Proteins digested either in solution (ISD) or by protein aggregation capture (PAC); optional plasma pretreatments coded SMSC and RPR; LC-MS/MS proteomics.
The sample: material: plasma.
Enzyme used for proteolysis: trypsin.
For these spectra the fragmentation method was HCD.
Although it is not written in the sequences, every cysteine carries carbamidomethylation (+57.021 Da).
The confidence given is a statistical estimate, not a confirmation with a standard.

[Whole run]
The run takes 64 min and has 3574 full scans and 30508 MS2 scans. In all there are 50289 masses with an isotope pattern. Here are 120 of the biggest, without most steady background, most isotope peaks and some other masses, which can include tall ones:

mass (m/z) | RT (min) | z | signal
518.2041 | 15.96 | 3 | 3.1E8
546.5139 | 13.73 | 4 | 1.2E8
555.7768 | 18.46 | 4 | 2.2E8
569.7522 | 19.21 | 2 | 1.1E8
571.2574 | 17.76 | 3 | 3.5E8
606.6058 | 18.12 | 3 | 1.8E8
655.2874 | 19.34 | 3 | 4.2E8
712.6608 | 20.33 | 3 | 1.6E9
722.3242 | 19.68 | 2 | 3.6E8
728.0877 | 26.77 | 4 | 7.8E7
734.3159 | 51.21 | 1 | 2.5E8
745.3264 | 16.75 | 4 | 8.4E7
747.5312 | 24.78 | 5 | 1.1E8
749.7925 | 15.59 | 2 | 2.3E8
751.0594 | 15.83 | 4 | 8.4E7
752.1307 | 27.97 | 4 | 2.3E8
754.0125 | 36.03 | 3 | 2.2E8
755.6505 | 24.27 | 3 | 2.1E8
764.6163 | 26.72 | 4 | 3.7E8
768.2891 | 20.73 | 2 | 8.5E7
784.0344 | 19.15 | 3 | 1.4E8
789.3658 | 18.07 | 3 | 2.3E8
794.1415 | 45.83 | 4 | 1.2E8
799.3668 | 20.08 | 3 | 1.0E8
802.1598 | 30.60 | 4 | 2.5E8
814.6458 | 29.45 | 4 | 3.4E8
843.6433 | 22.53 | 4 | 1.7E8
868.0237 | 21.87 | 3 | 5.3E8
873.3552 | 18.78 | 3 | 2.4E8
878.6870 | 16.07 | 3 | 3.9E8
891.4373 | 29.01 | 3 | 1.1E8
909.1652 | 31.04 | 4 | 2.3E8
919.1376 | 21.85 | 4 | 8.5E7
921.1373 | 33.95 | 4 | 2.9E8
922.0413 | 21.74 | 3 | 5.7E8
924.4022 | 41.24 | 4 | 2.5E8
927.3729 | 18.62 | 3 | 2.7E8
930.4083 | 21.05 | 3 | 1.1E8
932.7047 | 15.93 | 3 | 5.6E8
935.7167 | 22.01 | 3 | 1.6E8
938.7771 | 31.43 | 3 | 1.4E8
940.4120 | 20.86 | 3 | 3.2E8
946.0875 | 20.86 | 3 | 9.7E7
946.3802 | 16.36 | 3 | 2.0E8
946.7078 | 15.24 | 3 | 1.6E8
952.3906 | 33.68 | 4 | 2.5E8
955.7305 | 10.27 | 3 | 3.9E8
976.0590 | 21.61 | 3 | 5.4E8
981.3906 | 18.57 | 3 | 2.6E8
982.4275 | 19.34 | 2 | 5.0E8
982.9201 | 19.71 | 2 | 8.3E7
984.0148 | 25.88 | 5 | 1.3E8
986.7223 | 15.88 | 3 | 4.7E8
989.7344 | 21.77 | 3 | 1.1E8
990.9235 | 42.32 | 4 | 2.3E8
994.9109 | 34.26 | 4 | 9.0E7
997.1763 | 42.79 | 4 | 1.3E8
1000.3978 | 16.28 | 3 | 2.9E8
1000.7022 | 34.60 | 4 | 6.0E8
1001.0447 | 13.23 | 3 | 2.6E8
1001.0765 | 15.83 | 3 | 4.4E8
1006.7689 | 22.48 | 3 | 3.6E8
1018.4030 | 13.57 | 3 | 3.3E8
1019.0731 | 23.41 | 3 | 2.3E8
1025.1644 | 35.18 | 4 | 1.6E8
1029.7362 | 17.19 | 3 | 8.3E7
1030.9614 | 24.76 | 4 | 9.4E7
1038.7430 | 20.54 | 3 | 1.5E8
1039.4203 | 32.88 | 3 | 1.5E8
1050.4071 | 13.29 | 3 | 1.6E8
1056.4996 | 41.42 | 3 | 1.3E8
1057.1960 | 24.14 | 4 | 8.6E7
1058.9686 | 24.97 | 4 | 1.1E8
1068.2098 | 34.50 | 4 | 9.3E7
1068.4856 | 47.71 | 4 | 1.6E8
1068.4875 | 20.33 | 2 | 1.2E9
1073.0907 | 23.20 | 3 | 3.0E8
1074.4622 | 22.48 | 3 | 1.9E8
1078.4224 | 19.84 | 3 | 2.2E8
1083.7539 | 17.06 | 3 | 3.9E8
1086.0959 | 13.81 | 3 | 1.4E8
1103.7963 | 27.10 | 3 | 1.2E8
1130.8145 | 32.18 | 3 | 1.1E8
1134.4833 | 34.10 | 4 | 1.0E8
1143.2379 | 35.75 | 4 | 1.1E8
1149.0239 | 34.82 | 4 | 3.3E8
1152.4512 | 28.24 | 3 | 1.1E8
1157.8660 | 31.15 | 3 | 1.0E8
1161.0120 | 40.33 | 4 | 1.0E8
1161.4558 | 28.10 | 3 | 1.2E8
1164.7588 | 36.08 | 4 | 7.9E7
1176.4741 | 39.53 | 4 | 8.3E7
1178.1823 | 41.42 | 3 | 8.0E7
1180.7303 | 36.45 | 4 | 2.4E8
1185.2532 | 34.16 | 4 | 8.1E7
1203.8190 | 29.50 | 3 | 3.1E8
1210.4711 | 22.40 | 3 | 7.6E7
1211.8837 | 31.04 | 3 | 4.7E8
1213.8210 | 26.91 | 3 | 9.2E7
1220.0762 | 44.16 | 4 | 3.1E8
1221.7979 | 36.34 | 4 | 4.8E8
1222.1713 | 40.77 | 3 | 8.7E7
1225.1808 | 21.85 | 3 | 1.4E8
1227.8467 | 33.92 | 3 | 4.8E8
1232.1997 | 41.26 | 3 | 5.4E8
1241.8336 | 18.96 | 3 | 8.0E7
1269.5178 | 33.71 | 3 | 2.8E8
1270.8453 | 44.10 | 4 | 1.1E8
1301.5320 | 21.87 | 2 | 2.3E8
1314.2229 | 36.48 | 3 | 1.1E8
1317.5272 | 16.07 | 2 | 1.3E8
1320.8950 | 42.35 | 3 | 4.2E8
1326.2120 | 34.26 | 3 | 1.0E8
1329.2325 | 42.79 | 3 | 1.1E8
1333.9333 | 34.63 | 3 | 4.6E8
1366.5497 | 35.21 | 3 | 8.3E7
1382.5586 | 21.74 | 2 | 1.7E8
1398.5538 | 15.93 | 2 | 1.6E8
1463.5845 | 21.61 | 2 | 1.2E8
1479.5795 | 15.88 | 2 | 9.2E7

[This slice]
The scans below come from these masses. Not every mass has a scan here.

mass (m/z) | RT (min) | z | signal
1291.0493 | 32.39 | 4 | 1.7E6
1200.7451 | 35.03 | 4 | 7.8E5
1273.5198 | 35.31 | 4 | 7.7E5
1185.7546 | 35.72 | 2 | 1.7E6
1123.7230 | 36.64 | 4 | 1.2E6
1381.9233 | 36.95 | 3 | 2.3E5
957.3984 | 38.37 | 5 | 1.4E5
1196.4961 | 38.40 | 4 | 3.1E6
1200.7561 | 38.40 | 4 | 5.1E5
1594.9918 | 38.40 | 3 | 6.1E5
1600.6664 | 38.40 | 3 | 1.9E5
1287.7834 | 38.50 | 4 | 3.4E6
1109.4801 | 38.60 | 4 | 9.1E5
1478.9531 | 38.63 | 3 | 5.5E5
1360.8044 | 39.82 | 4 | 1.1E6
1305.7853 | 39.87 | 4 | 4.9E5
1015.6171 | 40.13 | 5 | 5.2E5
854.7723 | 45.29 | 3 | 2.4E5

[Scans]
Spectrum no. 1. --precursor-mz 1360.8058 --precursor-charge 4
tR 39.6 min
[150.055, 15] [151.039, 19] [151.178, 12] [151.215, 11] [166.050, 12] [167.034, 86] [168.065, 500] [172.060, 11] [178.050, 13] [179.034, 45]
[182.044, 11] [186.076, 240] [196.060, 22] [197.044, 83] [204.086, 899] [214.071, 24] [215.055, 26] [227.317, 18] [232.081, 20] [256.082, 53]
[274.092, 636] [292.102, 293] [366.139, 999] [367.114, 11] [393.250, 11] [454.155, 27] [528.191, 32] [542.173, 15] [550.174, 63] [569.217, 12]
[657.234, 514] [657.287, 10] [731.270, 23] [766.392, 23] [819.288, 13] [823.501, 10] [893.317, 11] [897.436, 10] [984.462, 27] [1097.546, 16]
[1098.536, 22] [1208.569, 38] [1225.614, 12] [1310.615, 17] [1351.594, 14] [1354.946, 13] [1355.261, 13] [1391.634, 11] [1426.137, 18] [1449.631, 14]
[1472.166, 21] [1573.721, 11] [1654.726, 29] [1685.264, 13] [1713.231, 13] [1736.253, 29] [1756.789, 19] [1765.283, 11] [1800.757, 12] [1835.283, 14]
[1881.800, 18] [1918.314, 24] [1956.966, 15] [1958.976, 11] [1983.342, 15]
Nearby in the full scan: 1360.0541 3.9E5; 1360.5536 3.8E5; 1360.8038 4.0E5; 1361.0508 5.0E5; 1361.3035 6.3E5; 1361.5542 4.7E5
Fragment assignments: none
Assignment: unidentified

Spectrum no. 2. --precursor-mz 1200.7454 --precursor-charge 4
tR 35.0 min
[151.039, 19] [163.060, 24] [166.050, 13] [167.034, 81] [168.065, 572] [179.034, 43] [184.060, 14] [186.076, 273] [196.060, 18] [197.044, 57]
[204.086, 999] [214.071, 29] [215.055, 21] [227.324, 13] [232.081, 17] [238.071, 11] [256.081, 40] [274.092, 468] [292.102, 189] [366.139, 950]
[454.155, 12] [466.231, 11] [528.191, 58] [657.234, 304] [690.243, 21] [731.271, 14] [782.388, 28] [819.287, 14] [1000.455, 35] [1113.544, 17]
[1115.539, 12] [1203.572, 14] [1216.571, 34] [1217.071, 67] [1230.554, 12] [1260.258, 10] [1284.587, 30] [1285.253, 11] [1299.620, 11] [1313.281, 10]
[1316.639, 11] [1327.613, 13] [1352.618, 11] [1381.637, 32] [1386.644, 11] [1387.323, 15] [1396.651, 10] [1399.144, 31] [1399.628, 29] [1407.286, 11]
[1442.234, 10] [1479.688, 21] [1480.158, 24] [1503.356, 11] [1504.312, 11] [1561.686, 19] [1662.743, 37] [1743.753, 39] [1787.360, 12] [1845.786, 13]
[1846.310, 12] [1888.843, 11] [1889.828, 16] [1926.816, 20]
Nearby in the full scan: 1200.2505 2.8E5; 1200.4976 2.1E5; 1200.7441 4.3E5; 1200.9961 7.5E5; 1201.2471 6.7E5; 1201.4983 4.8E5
Fragment assignments:
m/z 782.388: y7
m/z 1000.455: y9 +SM
m/z 1113.544: y10 +L
m/z 1316.639: b12
m/z 1299.620: b12-17
m/z 168.065: ox HexNAc-2H2O
m/z 186.076: ox HexNAc-H2O
m/z 204.086: ox HexNAc
m/z 274.092: ox NeuAc-H2O
m/z 292.102: ox NeuAc
m/z 366.139: ox HexHexNAc
m/z 528.191: ox Hex2HexNAc
m/z 657.234: ox HexHexNAcNeuAc
m/z 1216.571: Y1^2+
m/z 1399.144: Y3^2+
m/z 1480.158: Y4^2+
m/z 1217.071: Y1^2+ M+1
Assignment: TLN(+2569.90)QSSDELQLSMGNAM(+15.99)FVK as its M+1 isotope - fairly high, 90%

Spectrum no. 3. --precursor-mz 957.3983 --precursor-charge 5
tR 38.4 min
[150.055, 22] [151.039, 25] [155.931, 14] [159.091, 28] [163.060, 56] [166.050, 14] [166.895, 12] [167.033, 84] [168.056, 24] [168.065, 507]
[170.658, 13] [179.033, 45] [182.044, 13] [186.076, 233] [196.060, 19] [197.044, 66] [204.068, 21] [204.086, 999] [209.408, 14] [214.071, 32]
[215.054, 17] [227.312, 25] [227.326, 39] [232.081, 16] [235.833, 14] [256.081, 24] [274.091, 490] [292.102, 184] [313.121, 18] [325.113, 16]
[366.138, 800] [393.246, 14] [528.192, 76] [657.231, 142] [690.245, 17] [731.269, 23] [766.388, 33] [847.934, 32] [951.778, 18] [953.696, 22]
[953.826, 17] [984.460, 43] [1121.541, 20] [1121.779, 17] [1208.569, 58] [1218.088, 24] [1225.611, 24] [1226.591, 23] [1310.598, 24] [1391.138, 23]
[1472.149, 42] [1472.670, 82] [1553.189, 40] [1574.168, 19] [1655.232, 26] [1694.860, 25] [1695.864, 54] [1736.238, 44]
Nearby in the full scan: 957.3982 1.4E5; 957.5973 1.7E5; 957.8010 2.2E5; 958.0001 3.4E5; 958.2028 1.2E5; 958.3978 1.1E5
Fragment assignments:
m/z 393.246: y3 +FVK
m/z 766.388: y7
m/z 984.460: y9 +SM
m/z 1225.611: y11 +QL
m/z 1208.569: y11-17
m/z 168.065: ox HexNAc-2H2O
m/z 186.076: ox HexNAc-H2O
m/z 204.086: ox HexNAc
m/z 274.091: ox NeuAc-H2O
m/z 292.102: ox NeuAc
m/z 366.138: ox HexHexNAc
m/z 528.192: ox Hex2HexNAc
m/z 657.231: ox HexHexNAcNeuAc
m/z 1391.138: Y3^2+
m/z 1472.149: Y4^2+
m/z 1553.189: Y5^2+
Assignment: TLN(+2569.90)QSSDELQLSMGNAMFVK - fairly high, 90%

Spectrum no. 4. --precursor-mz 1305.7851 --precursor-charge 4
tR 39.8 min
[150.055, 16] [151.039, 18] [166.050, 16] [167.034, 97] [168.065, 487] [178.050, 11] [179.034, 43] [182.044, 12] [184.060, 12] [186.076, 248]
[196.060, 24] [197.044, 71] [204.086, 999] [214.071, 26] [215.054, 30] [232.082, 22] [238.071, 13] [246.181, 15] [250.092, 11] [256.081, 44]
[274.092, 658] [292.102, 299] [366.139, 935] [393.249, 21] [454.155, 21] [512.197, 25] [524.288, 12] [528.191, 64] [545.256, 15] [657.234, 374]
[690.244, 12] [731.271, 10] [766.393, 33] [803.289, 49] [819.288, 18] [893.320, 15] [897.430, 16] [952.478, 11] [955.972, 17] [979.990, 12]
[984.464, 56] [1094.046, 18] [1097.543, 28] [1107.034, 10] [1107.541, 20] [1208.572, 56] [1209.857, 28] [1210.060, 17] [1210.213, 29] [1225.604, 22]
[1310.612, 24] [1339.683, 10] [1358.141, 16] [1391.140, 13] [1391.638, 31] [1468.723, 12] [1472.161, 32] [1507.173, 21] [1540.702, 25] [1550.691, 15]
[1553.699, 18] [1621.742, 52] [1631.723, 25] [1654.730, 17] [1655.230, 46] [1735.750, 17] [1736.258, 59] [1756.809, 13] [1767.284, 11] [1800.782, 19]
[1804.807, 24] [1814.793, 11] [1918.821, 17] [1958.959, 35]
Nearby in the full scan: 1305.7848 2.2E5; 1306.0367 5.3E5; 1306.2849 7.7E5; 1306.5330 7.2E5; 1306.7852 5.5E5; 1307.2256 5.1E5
Fragment assignments:
m/z 246.181: y2 +VK
m/z 393.249: y3 +F
m/z 524.288: y4 +M
m/z 766.393: y7 +GNA
m/z 897.430: y8 +M
m/z 984.464: y9 +S
m/z 1097.543: y10 +L
m/z 1225.604: y11 +Q
m/z 1756.809: y16
m/z 1208.572: y11-17
m/z 168.065: ox HexNAc-2H2O
m/z 186.076: ox HexNAc-H2O
m/z 204.086: ox HexNAc
m/z 274.092: ox NeuAc-H2O
m/z 292.102: ox NeuAc
m/z 366.139: ox HexHexNAc
m/z 512.197: ox HexHexNAcFuc
m/z 528.191: ox Hex2HexNAc
m/z 657.234: ox HexHexNAcNeuAc
m/z 1107.034: Y0^2+
m/z 1391.140: Y3^2+
m/z 1472.161: Y4^2+
m/z 1107.541: Y0^2+ M+1
m/z 1391.638: Y3^2+ M+1
Assignment: TLN(+3007.06)QSSDELQLSMGNAMFVK - fairly high, 90%

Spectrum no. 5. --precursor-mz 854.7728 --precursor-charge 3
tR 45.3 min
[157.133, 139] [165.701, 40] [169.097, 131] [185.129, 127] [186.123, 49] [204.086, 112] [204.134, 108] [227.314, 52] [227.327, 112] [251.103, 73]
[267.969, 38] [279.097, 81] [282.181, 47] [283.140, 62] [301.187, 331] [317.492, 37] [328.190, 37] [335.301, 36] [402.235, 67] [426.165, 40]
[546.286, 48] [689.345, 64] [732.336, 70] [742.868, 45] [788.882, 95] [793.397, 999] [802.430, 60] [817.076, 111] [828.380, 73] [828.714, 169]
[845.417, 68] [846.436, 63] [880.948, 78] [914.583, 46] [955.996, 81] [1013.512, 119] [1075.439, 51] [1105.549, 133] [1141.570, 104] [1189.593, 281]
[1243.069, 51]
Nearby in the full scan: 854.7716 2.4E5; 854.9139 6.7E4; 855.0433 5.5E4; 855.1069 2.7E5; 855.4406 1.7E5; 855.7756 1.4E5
Fragment assignments:
m/z 204.134: y2 +GK
m/z 301.187: y3 +P
m/z 402.235: y4 +T
m/z 689.345: y7 +ASE
m/z 802.430: y8 +I
m/z 846.436: y14^2+
m/z 1105.549: y19^2+
m/z 1189.593: y21^2+ +PA
m/z 793.397: y21^3+
m/z 817.076: y22^3+ +A
m/z 185.129: b2 +IA
m/z 282.181: b3 +P
m/z 742.868: b13^2+
m/z 880.948: b15^2+ +YL
m/z 186.123: y2-18
m/z 157.133: a2
m/z 283.140: internal PAN
Assignment: IAPANADFAFRFYYLIASETPGK - fairly high, 90%

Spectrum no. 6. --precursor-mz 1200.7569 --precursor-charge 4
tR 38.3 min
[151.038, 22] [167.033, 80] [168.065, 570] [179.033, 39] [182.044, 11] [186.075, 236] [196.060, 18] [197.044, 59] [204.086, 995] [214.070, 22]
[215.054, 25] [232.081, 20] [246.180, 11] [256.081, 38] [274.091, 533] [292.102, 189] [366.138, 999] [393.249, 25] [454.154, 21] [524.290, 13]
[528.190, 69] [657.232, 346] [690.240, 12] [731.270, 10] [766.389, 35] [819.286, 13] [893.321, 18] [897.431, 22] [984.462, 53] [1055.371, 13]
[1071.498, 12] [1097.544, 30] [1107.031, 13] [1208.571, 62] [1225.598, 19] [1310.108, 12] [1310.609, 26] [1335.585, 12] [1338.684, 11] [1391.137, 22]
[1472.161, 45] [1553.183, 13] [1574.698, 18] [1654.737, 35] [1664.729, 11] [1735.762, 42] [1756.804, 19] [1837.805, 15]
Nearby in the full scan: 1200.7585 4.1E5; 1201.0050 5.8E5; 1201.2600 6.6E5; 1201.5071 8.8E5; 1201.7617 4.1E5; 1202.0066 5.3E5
Fragment assignments:
m/z 246.180: y2 +VK
m/z 393.249: y3 +F
m/z 524.290: y4 +M
m/z 766.389: y7 +GNA
m/z 897.431: y8 +M
m/z 984.462: y9 +S
m/z 1097.544: y10 +L
m/z 1225.598: y11 +Q
m/z 1338.684: y12 +L
m/z 1756.804: y16
m/z 1208.571: y11-17
m/z 168.065: ox HexNAc-2H2O
m/z 186.075: ox HexNAc-H2O
m/z 204.086: ox HexNAc
m/z 274.091: ox NeuAc-H2O
m/z 292.102: ox NeuAc
m/z 366.138: ox HexHexNAc
m/z 528.190: ox Hex2HexNAc
m/z 657.232: ox HexHexNAcNeuAc
m/z 1107.031: Y0^2+
m/z 1310.108: Y2^2+
m/z 1391.137: Y3^2+
m/z 1472.161: Y4^2+
m/z 1553.183: Y5^2+
m/z 1310.609: Y2^2+ M+1
Assignment: TLNQSSDELQLSMGNAMFVK with an N-glycan of about 2587 Da, composition not settled - fairly high, 90%

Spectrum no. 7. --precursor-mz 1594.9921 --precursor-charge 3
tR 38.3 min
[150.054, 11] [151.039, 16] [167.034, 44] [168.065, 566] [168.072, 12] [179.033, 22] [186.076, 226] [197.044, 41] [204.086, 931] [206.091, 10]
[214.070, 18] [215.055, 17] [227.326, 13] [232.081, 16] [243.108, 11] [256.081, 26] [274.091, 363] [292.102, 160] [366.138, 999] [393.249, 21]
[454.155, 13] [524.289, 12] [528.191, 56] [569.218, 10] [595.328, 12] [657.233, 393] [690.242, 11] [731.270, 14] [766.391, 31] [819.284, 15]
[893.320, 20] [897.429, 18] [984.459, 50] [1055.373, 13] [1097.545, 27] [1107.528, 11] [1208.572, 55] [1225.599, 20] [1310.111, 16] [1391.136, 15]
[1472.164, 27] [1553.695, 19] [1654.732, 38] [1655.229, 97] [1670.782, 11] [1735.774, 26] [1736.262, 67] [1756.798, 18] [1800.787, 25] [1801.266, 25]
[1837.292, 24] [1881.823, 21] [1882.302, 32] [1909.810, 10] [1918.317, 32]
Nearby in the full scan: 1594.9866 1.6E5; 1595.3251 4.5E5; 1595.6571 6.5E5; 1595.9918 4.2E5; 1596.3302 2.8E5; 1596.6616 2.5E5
Fragment assignments:
m/z 393.249: y3 +FVK
m/z 524.289: y4 +M
m/z 595.328: y5 +A
m/z 766.391: y7 +GN
m/z 897.429: y8 +M
m/z 984.459: y9 +S
m/z 1097.545: y10 +L
m/z 1225.599: y11 +Q
m/z 1756.798: y16
m/z 1208.572: y11-17
m/z 168.065: ox HexNAc-2H2O
m/z 186.076: ox HexNAc-H2O
m/z 204.086: ox HexNAc
m/z 274.091: ox NeuAc-H2O
m/z 292.102: ox NeuAc
m/z 366.138: ox HexHexNAc
m/z 528.191: ox Hex2HexNAc
m/z 657.233: ox HexHexNAcNeuAc
m/z 1310.111: Y2^2+
m/z 1391.136: Y3^2+
m/z 1472.164: Y4^2+
m/z 243.108: internal NQ
Assignment: TLN(+2569.90)QSSDELQLSMGNAMFVK - fairly high, 90%

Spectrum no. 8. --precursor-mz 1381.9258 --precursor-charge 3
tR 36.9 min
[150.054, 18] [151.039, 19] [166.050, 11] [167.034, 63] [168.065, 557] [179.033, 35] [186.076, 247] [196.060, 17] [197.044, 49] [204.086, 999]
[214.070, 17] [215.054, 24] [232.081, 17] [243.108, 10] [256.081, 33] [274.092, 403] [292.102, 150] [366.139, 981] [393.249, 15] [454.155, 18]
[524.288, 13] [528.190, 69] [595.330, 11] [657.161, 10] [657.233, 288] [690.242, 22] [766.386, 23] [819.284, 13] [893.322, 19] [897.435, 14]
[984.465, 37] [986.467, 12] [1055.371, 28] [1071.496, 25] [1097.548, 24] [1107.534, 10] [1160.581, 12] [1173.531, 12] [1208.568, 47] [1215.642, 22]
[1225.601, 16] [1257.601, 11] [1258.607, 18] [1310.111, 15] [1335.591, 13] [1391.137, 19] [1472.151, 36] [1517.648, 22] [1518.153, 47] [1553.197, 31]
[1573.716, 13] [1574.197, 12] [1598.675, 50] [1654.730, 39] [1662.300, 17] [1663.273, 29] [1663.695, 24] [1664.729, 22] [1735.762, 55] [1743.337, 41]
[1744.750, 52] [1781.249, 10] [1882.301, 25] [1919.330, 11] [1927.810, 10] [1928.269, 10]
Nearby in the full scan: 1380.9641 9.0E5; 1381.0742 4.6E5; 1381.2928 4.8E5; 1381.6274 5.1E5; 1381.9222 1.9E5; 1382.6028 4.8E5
Fragment assignments:
m/z 393.249: y3 +FVK
m/z 524.288: y4 +M
m/z 595.330: y5 +A
m/z 766.386: y7 +GN
m/z 897.435: y8 +M
m/z 984.465: y9 +S
m/z 1097.548: y10 +L
m/z 1225.601: y11 +Q
m/z 1208.568: y11-17
m/z 168.065: ox HexNAc-2H2O
m/z 186.076: ox HexNAc-H2O
m/z 204.086: ox HexNAc
m/z 366.139: ox HexHexNAc
m/z 528.190: ox Hex2HexNAc
m/z 1310.111: Y2^2+
m/z 1391.137: Y3^2+
m/z 1472.151: Y4^2+
m/z 1553.197: Y5^2+
m/z 243.108: internal NQ
Assignment: TLNQSSDELQLSMGNAMFVK with an N-glycan of about 1931 Da, composition not settled - fairly high, 90%

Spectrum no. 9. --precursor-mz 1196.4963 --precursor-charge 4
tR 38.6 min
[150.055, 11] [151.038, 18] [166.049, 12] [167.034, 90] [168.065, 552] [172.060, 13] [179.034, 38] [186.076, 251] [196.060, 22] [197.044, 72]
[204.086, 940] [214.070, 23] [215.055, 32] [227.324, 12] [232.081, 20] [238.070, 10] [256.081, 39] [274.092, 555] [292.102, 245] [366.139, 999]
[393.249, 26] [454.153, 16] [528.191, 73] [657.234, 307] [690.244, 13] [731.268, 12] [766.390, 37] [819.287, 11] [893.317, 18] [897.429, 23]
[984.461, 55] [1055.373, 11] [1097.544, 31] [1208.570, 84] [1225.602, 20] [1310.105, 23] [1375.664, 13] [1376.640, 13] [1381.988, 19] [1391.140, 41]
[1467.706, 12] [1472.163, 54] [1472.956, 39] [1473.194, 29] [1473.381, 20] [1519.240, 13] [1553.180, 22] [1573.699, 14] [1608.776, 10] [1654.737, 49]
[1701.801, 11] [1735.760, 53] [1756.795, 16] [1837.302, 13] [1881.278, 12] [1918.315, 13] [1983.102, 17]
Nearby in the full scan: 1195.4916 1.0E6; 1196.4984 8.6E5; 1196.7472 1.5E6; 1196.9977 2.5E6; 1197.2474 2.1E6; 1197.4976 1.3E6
Fragment assignments:
m/z 393.249: y3 +FVK
m/z 766.390: y7
m/z 897.429: y8 +M
m/z 984.461: y9 +S
m/z 1097.544: y10 +L
m/z 1225.602: y11 +Q
m/z 1208.570: y11-17
m/z 168.065: ox HexNAc-2H2O
m/z 186.076: ox HexNAc-H2O
m/z 204.086: ox HexNAc
m/z 274.092: ox NeuAc-H2O
m/z 292.102: ox NeuAc
m/z 366.139: ox HexHexNAc
m/z 528.191: ox Hex2HexNAc
m/z 657.234: ox HexHexNAcNeuAc
m/z 1310.105: Y2^2+
m/z 1391.140: Y3^2+
m/z 1472.163: Y4^2+
m/z 1553.180: Y5^2+
Assignment: TLN(+2569.90)QSSDELQLSMGNAMFVK - fairly high, 90%

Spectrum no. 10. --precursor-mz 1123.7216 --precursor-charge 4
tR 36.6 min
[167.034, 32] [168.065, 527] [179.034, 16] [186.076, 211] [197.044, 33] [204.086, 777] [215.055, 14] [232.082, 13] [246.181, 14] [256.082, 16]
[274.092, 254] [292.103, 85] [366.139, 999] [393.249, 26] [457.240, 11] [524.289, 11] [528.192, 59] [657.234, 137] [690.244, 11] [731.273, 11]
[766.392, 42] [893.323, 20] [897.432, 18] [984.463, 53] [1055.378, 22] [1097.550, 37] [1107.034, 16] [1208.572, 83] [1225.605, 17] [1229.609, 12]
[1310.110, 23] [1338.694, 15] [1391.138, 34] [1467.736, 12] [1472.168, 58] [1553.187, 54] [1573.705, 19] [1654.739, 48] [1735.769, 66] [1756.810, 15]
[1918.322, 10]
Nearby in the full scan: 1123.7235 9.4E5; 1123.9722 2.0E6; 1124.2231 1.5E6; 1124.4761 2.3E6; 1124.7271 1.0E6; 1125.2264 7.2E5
Fragment assignments:
m/z 246.181: y2 +VK
m/z 393.249: y3 +F
m/z 524.289: y4 +M
m/z 766.392: y7 +GNA
m/z 897.432: y8 +M
m/z 984.463: y9 +S
m/z 1097.550: y10 +L
m/z 1225.605: y11 +Q
m/z 1338.694: y12 +L
m/z 1467.736: y13 +E
m/z 1756.810: y16 +SSD
m/z 457.240: b4
m/z 1229.609: b11
m/z 1208.572: y11-17
m/z 168.065: ox HexNAc-2H2O
m/z 186.076: ox HexNAc-H2O
m/z 204.086: ox HexNAc
m/z 274.092: ox NeuAc-H2O
m/z 292.103: ox NeuAc
m/z 366.139: ox HexHexNAc
m/z 528.192: ox Hex2HexNAc
m/z 657.234: ox HexHexNAcNeuAc
m/z 1107.034: Y0^2+
m/z 1310.110: Y2^2+
m/z 1391.138: Y3^2+
m/z 1472.168: Y4^2+
m/z 1553.187: Y5^2+
Assignment: TLN(+2278.81)QSSDELQLSMGNAMFVK - fairly high, 90%

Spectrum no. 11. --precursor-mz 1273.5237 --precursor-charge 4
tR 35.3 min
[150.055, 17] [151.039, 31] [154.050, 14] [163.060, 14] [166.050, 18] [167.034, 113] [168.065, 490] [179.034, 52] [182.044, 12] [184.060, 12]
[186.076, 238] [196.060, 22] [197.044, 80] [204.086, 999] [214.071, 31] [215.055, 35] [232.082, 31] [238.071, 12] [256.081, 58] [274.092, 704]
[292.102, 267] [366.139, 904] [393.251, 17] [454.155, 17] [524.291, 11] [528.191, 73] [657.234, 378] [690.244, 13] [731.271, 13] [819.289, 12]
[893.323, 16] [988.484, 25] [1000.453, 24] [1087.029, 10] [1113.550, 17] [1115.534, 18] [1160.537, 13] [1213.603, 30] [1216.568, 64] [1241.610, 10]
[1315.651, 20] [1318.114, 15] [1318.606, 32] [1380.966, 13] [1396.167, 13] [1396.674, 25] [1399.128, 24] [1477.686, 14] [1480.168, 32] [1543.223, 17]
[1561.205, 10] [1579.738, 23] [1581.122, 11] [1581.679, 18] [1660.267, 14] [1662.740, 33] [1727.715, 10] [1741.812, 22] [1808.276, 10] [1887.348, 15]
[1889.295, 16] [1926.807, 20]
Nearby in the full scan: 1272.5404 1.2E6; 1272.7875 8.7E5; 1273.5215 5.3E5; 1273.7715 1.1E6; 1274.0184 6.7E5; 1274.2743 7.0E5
Fragment assignments:
m/z 393.251: y3 +FVK
m/z 524.291: y4 +M
m/z 1000.453: y9
m/z 1113.550: y10 +L
m/z 1241.610: y11 +Q
m/z 168.065: ox HexNAc-2H2O
m/z 186.076: ox HexNAc-H2O
m/z 204.086: ox HexNAc
m/z 274.092: ox NeuAc-H2O
m/z 292.102: ox NeuAc
m/z 366.139: ox HexHexNAc
m/z 528.191: ox Hex2HexNAc
m/z 657.234: ox HexHexNAcNeuAc
m/z 1216.568: Y1^2+
m/z 1318.114: Y2^2+
m/z 1399.128: Y3^2+
m/z 1480.168: Y4^2+
m/z 1561.205: Y5^2+
m/z 1318.606: Y2^2+ M+1
Assignment: TLN(+2861.00)QSSDELQLSM(+15.99)GNAMFVK as its M+1 isotope - fairly high, 90%

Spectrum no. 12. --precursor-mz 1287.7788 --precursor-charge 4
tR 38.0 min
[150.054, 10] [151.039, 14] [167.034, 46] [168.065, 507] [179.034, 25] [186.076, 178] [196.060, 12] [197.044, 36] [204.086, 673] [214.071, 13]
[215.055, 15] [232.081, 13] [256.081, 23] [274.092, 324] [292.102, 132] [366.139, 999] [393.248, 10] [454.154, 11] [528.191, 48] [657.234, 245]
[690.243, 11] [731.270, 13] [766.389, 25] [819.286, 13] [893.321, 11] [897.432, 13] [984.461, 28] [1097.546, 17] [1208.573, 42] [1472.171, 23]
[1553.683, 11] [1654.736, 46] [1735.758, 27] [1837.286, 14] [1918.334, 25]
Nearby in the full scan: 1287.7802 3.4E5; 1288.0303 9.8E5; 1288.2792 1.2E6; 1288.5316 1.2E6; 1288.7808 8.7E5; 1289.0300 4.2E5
Fragment assignments: none
Assignment: no confident match

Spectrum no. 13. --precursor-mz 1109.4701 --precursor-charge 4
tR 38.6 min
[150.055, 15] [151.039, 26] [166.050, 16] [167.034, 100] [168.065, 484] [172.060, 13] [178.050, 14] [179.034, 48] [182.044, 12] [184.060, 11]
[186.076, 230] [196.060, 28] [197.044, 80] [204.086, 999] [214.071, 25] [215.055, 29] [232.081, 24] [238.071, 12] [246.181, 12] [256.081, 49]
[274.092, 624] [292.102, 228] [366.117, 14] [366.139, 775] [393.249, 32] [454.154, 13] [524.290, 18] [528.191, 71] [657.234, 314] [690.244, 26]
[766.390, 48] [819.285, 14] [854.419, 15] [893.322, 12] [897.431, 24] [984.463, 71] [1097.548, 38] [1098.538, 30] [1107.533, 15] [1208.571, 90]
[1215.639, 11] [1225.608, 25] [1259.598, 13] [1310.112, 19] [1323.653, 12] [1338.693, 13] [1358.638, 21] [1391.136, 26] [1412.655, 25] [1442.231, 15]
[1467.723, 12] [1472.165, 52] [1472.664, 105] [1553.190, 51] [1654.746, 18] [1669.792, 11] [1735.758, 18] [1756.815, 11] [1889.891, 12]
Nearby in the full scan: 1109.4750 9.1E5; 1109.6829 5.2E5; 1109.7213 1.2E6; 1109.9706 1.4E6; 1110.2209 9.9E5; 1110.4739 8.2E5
Fragment assignments:
m/z 246.181: y2 +VK
m/z 393.249: y3 +F
m/z 524.290: y4 +M
m/z 766.390: y7 +GNA
m/z 897.431: y8 +M
m/z 984.463: y9 +S
m/z 1097.548: y10 +L
m/z 1225.608: y11 +Q
m/z 1338.693: y12 +L
m/z 1467.723: y13 +E
m/z 1669.792: y15 +SD
m/z 1756.815: y16 +S
m/z 1208.571: y11-17
m/z 168.065: ox HexNAc-2H2O
m/z 186.076: ox HexNAc-H2O
m/z 204.086: ox HexNAc
m/z 274.092: ox NeuAc-H2O
m/z 292.102: ox NeuAc
m/z 366.139: ox HexHexNAc
m/z 528.191: ox Hex2HexNAc
m/z 657.234: ox HexHexNAcNeuAc
m/z 1310.112: Y2^2+
m/z 1391.136: Y3^2+
m/z 1472.165: Y4^2+
m/z 1553.190: Y5^2+
m/z 1472.664: Y4^2+ M+1
Assignment: TLNQSSDELQLSMGNAMFVK carrying about 2222 Da of N-glycan of unsettled composition - fairly high, 90%

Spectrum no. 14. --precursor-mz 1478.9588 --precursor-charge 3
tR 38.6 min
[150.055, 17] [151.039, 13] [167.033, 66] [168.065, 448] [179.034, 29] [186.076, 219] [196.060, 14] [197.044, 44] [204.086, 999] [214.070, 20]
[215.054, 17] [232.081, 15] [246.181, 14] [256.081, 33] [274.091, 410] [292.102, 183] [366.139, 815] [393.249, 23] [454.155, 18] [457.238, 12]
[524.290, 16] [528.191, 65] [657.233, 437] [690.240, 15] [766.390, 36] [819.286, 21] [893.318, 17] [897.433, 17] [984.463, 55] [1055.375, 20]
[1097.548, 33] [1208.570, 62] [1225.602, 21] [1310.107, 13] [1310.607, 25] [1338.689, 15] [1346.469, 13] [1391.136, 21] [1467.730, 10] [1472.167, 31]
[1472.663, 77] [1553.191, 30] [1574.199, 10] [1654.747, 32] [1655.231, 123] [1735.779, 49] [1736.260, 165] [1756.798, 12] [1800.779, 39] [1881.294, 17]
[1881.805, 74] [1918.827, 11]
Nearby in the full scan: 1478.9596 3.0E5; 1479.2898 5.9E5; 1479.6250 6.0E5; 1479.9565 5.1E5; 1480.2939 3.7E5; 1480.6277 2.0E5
Fragment assignments:
m/z 246.181: y2 +VK
m/z 393.249: y3 +F
m/z 524.290: y4 +M
m/z 766.390: y7 +GNA
m/z 897.433: y8 +M
m/z 984.463: y9 +S
m/z 1097.548: y10 +L
m/z 1225.602: y11 +Q
m/z 1338.689: y12 +L
m/z 1467.730: y13 +E
m/z 457.238: b4
m/z 1208.570: y11-17
m/z 168.065: ox HexNAc-2H2O
m/z 186.076: ox HexNAc-H2O
m/z 204.086: ox HexNAc
m/z 274.091: ox NeuAc-H2O
m/z 292.102: ox NeuAc
m/z 366.139: ox HexHexNAc
m/z 528.191: ox Hex2HexNAc
m/z 657.233: ox HexHexNAcNeuAc
m/z 1310.107: Y2^2+
m/z 1391.136: Y3^2+
m/z 1472.167: Y4^2+
m/z 1553.191: Y5^2+
m/z 1310.607: Y2^2+ M+1
m/z 1472.663: Y4^2+ M+1
Assignment: TLNQSSDELQLSMGNAMFVK plus an N-glycan near 2222 Da; its composition is open - fairly high, 90%

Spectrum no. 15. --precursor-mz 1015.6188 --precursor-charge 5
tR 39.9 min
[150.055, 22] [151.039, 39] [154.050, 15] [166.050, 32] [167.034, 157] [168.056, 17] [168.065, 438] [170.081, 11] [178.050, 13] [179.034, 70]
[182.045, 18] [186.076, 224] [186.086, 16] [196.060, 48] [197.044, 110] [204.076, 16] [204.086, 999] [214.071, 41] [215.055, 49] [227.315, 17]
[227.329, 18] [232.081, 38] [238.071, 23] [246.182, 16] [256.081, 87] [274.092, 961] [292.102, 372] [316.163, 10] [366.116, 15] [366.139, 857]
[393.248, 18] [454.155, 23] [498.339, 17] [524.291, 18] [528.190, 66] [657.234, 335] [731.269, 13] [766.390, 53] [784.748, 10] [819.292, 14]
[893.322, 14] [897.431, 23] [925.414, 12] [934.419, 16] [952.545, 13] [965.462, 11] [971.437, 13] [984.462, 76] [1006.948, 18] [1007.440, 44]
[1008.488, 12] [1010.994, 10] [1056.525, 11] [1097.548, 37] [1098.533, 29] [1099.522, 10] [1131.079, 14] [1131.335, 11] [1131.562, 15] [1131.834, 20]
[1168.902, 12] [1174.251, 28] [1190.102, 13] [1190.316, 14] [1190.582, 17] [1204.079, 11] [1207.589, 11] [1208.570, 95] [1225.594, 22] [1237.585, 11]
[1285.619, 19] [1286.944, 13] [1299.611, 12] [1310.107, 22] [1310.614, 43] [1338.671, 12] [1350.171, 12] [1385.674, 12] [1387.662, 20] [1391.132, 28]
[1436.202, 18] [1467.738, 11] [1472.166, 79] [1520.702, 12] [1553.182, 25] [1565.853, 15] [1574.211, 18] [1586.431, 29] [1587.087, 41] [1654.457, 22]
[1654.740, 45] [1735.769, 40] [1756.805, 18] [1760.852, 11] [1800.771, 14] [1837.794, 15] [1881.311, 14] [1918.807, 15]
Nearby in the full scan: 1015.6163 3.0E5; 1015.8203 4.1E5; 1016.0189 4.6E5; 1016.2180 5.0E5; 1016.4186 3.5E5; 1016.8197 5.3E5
Fragment assignments:
m/z 246.182: y2 +VK
m/z 393.248: y3 +F
m/z 524.291: y4 +M
m/z 766.390: y7 +GNA
m/z 897.431: y8 +M
m/z 984.462: y9 +S
m/z 1097.548: y10 +L
m/z 1225.594: y11 +Q
m/z 1338.671: y12 +L
m/z 1467.738: y13 +E
m/z 1756.805: y16 +SSD
m/z 1056.525: y19^2+ +LNQ
m/z 1207.589: y11-18
m/z 1208.570: y11-17
m/z 934.419: y17-17^2+
m/z 971.437: b9-17
m/z 1299.611: b12-17
m/z 168.065: ox HexNAc-2H2O
m/z 186.076: ox HexNAc-H2O
m/z 204.086: ox HexNAc
m/z 274.092: ox NeuAc-H2O
m/z 292.102: ox NeuAc
m/z 366.139: ox HexHexNAc
m/z 528.190: ox Hex2HexNAc
m/z 657.234: ox HexHexNAcNeuAc
m/z 1310.107: Y2^2+
m/z 1391.132: Y3^2+
m/z 1472.166: Y4^2+
m/z 1553.182: Y5^2+
m/z 186.086: internal NA
m/z 1310.614: Y2^2+ M+1
Assignment: TLN(+2861.00)QSSDELQLSMGNAMFVK - fairly high, 90%

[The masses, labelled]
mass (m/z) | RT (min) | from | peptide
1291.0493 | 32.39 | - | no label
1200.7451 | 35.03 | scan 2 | TLN(+2569.90)QSSDELQLSMGNAM(+15.99)FVK as its M+1 isotope
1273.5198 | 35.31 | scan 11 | TLN(+2861.00)QSSDELQLSM(+15.99)GNAMFVK as its M+1 isotope
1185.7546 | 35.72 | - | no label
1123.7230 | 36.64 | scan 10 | TLN(+2278.81)QSSDELQLSMGNAMFVK
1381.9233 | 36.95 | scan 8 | TLNQSSDELQLSMGNAMFVK, glycosylated (about 1931 Da of glycan, composition uncertain)
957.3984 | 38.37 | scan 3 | TLN(+2569.90)QSSDELQLSMGNAMFVK
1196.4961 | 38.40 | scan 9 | TLN(+2569.90)QSSDELQLSMGNAMFVK
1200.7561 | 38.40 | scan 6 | TLNQSSDELQLSMGNAMFVK plus an N-glycan near 2587 Da; its composition is open
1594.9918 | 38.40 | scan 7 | TLN(+2569.90)QSSDELQLSMGNAMFVK
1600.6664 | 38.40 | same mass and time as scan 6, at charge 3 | TLNQSSDELQLSMGNAMFVK carrying about 2587 Da of N-glycan of unsettled composition
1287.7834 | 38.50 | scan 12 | no label
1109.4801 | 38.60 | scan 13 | TLNQSSDELQLSMGNAMFVK plus an N-glycan near 2222 Da; its composition is open
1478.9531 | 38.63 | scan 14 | TLNQSSDELQLSMGNAMFVK with an N-glycan of about 2222 Da, composition not settled
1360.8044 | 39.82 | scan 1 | no label
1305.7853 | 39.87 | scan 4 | TLN(+3007.06)QSSDELQLSMGNAMFVK
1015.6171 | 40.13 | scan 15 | TLN(+2861.00)QSSDELQLSMGNAMFVK
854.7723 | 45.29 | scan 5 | IAPANADFAFRFYYLIASETPGK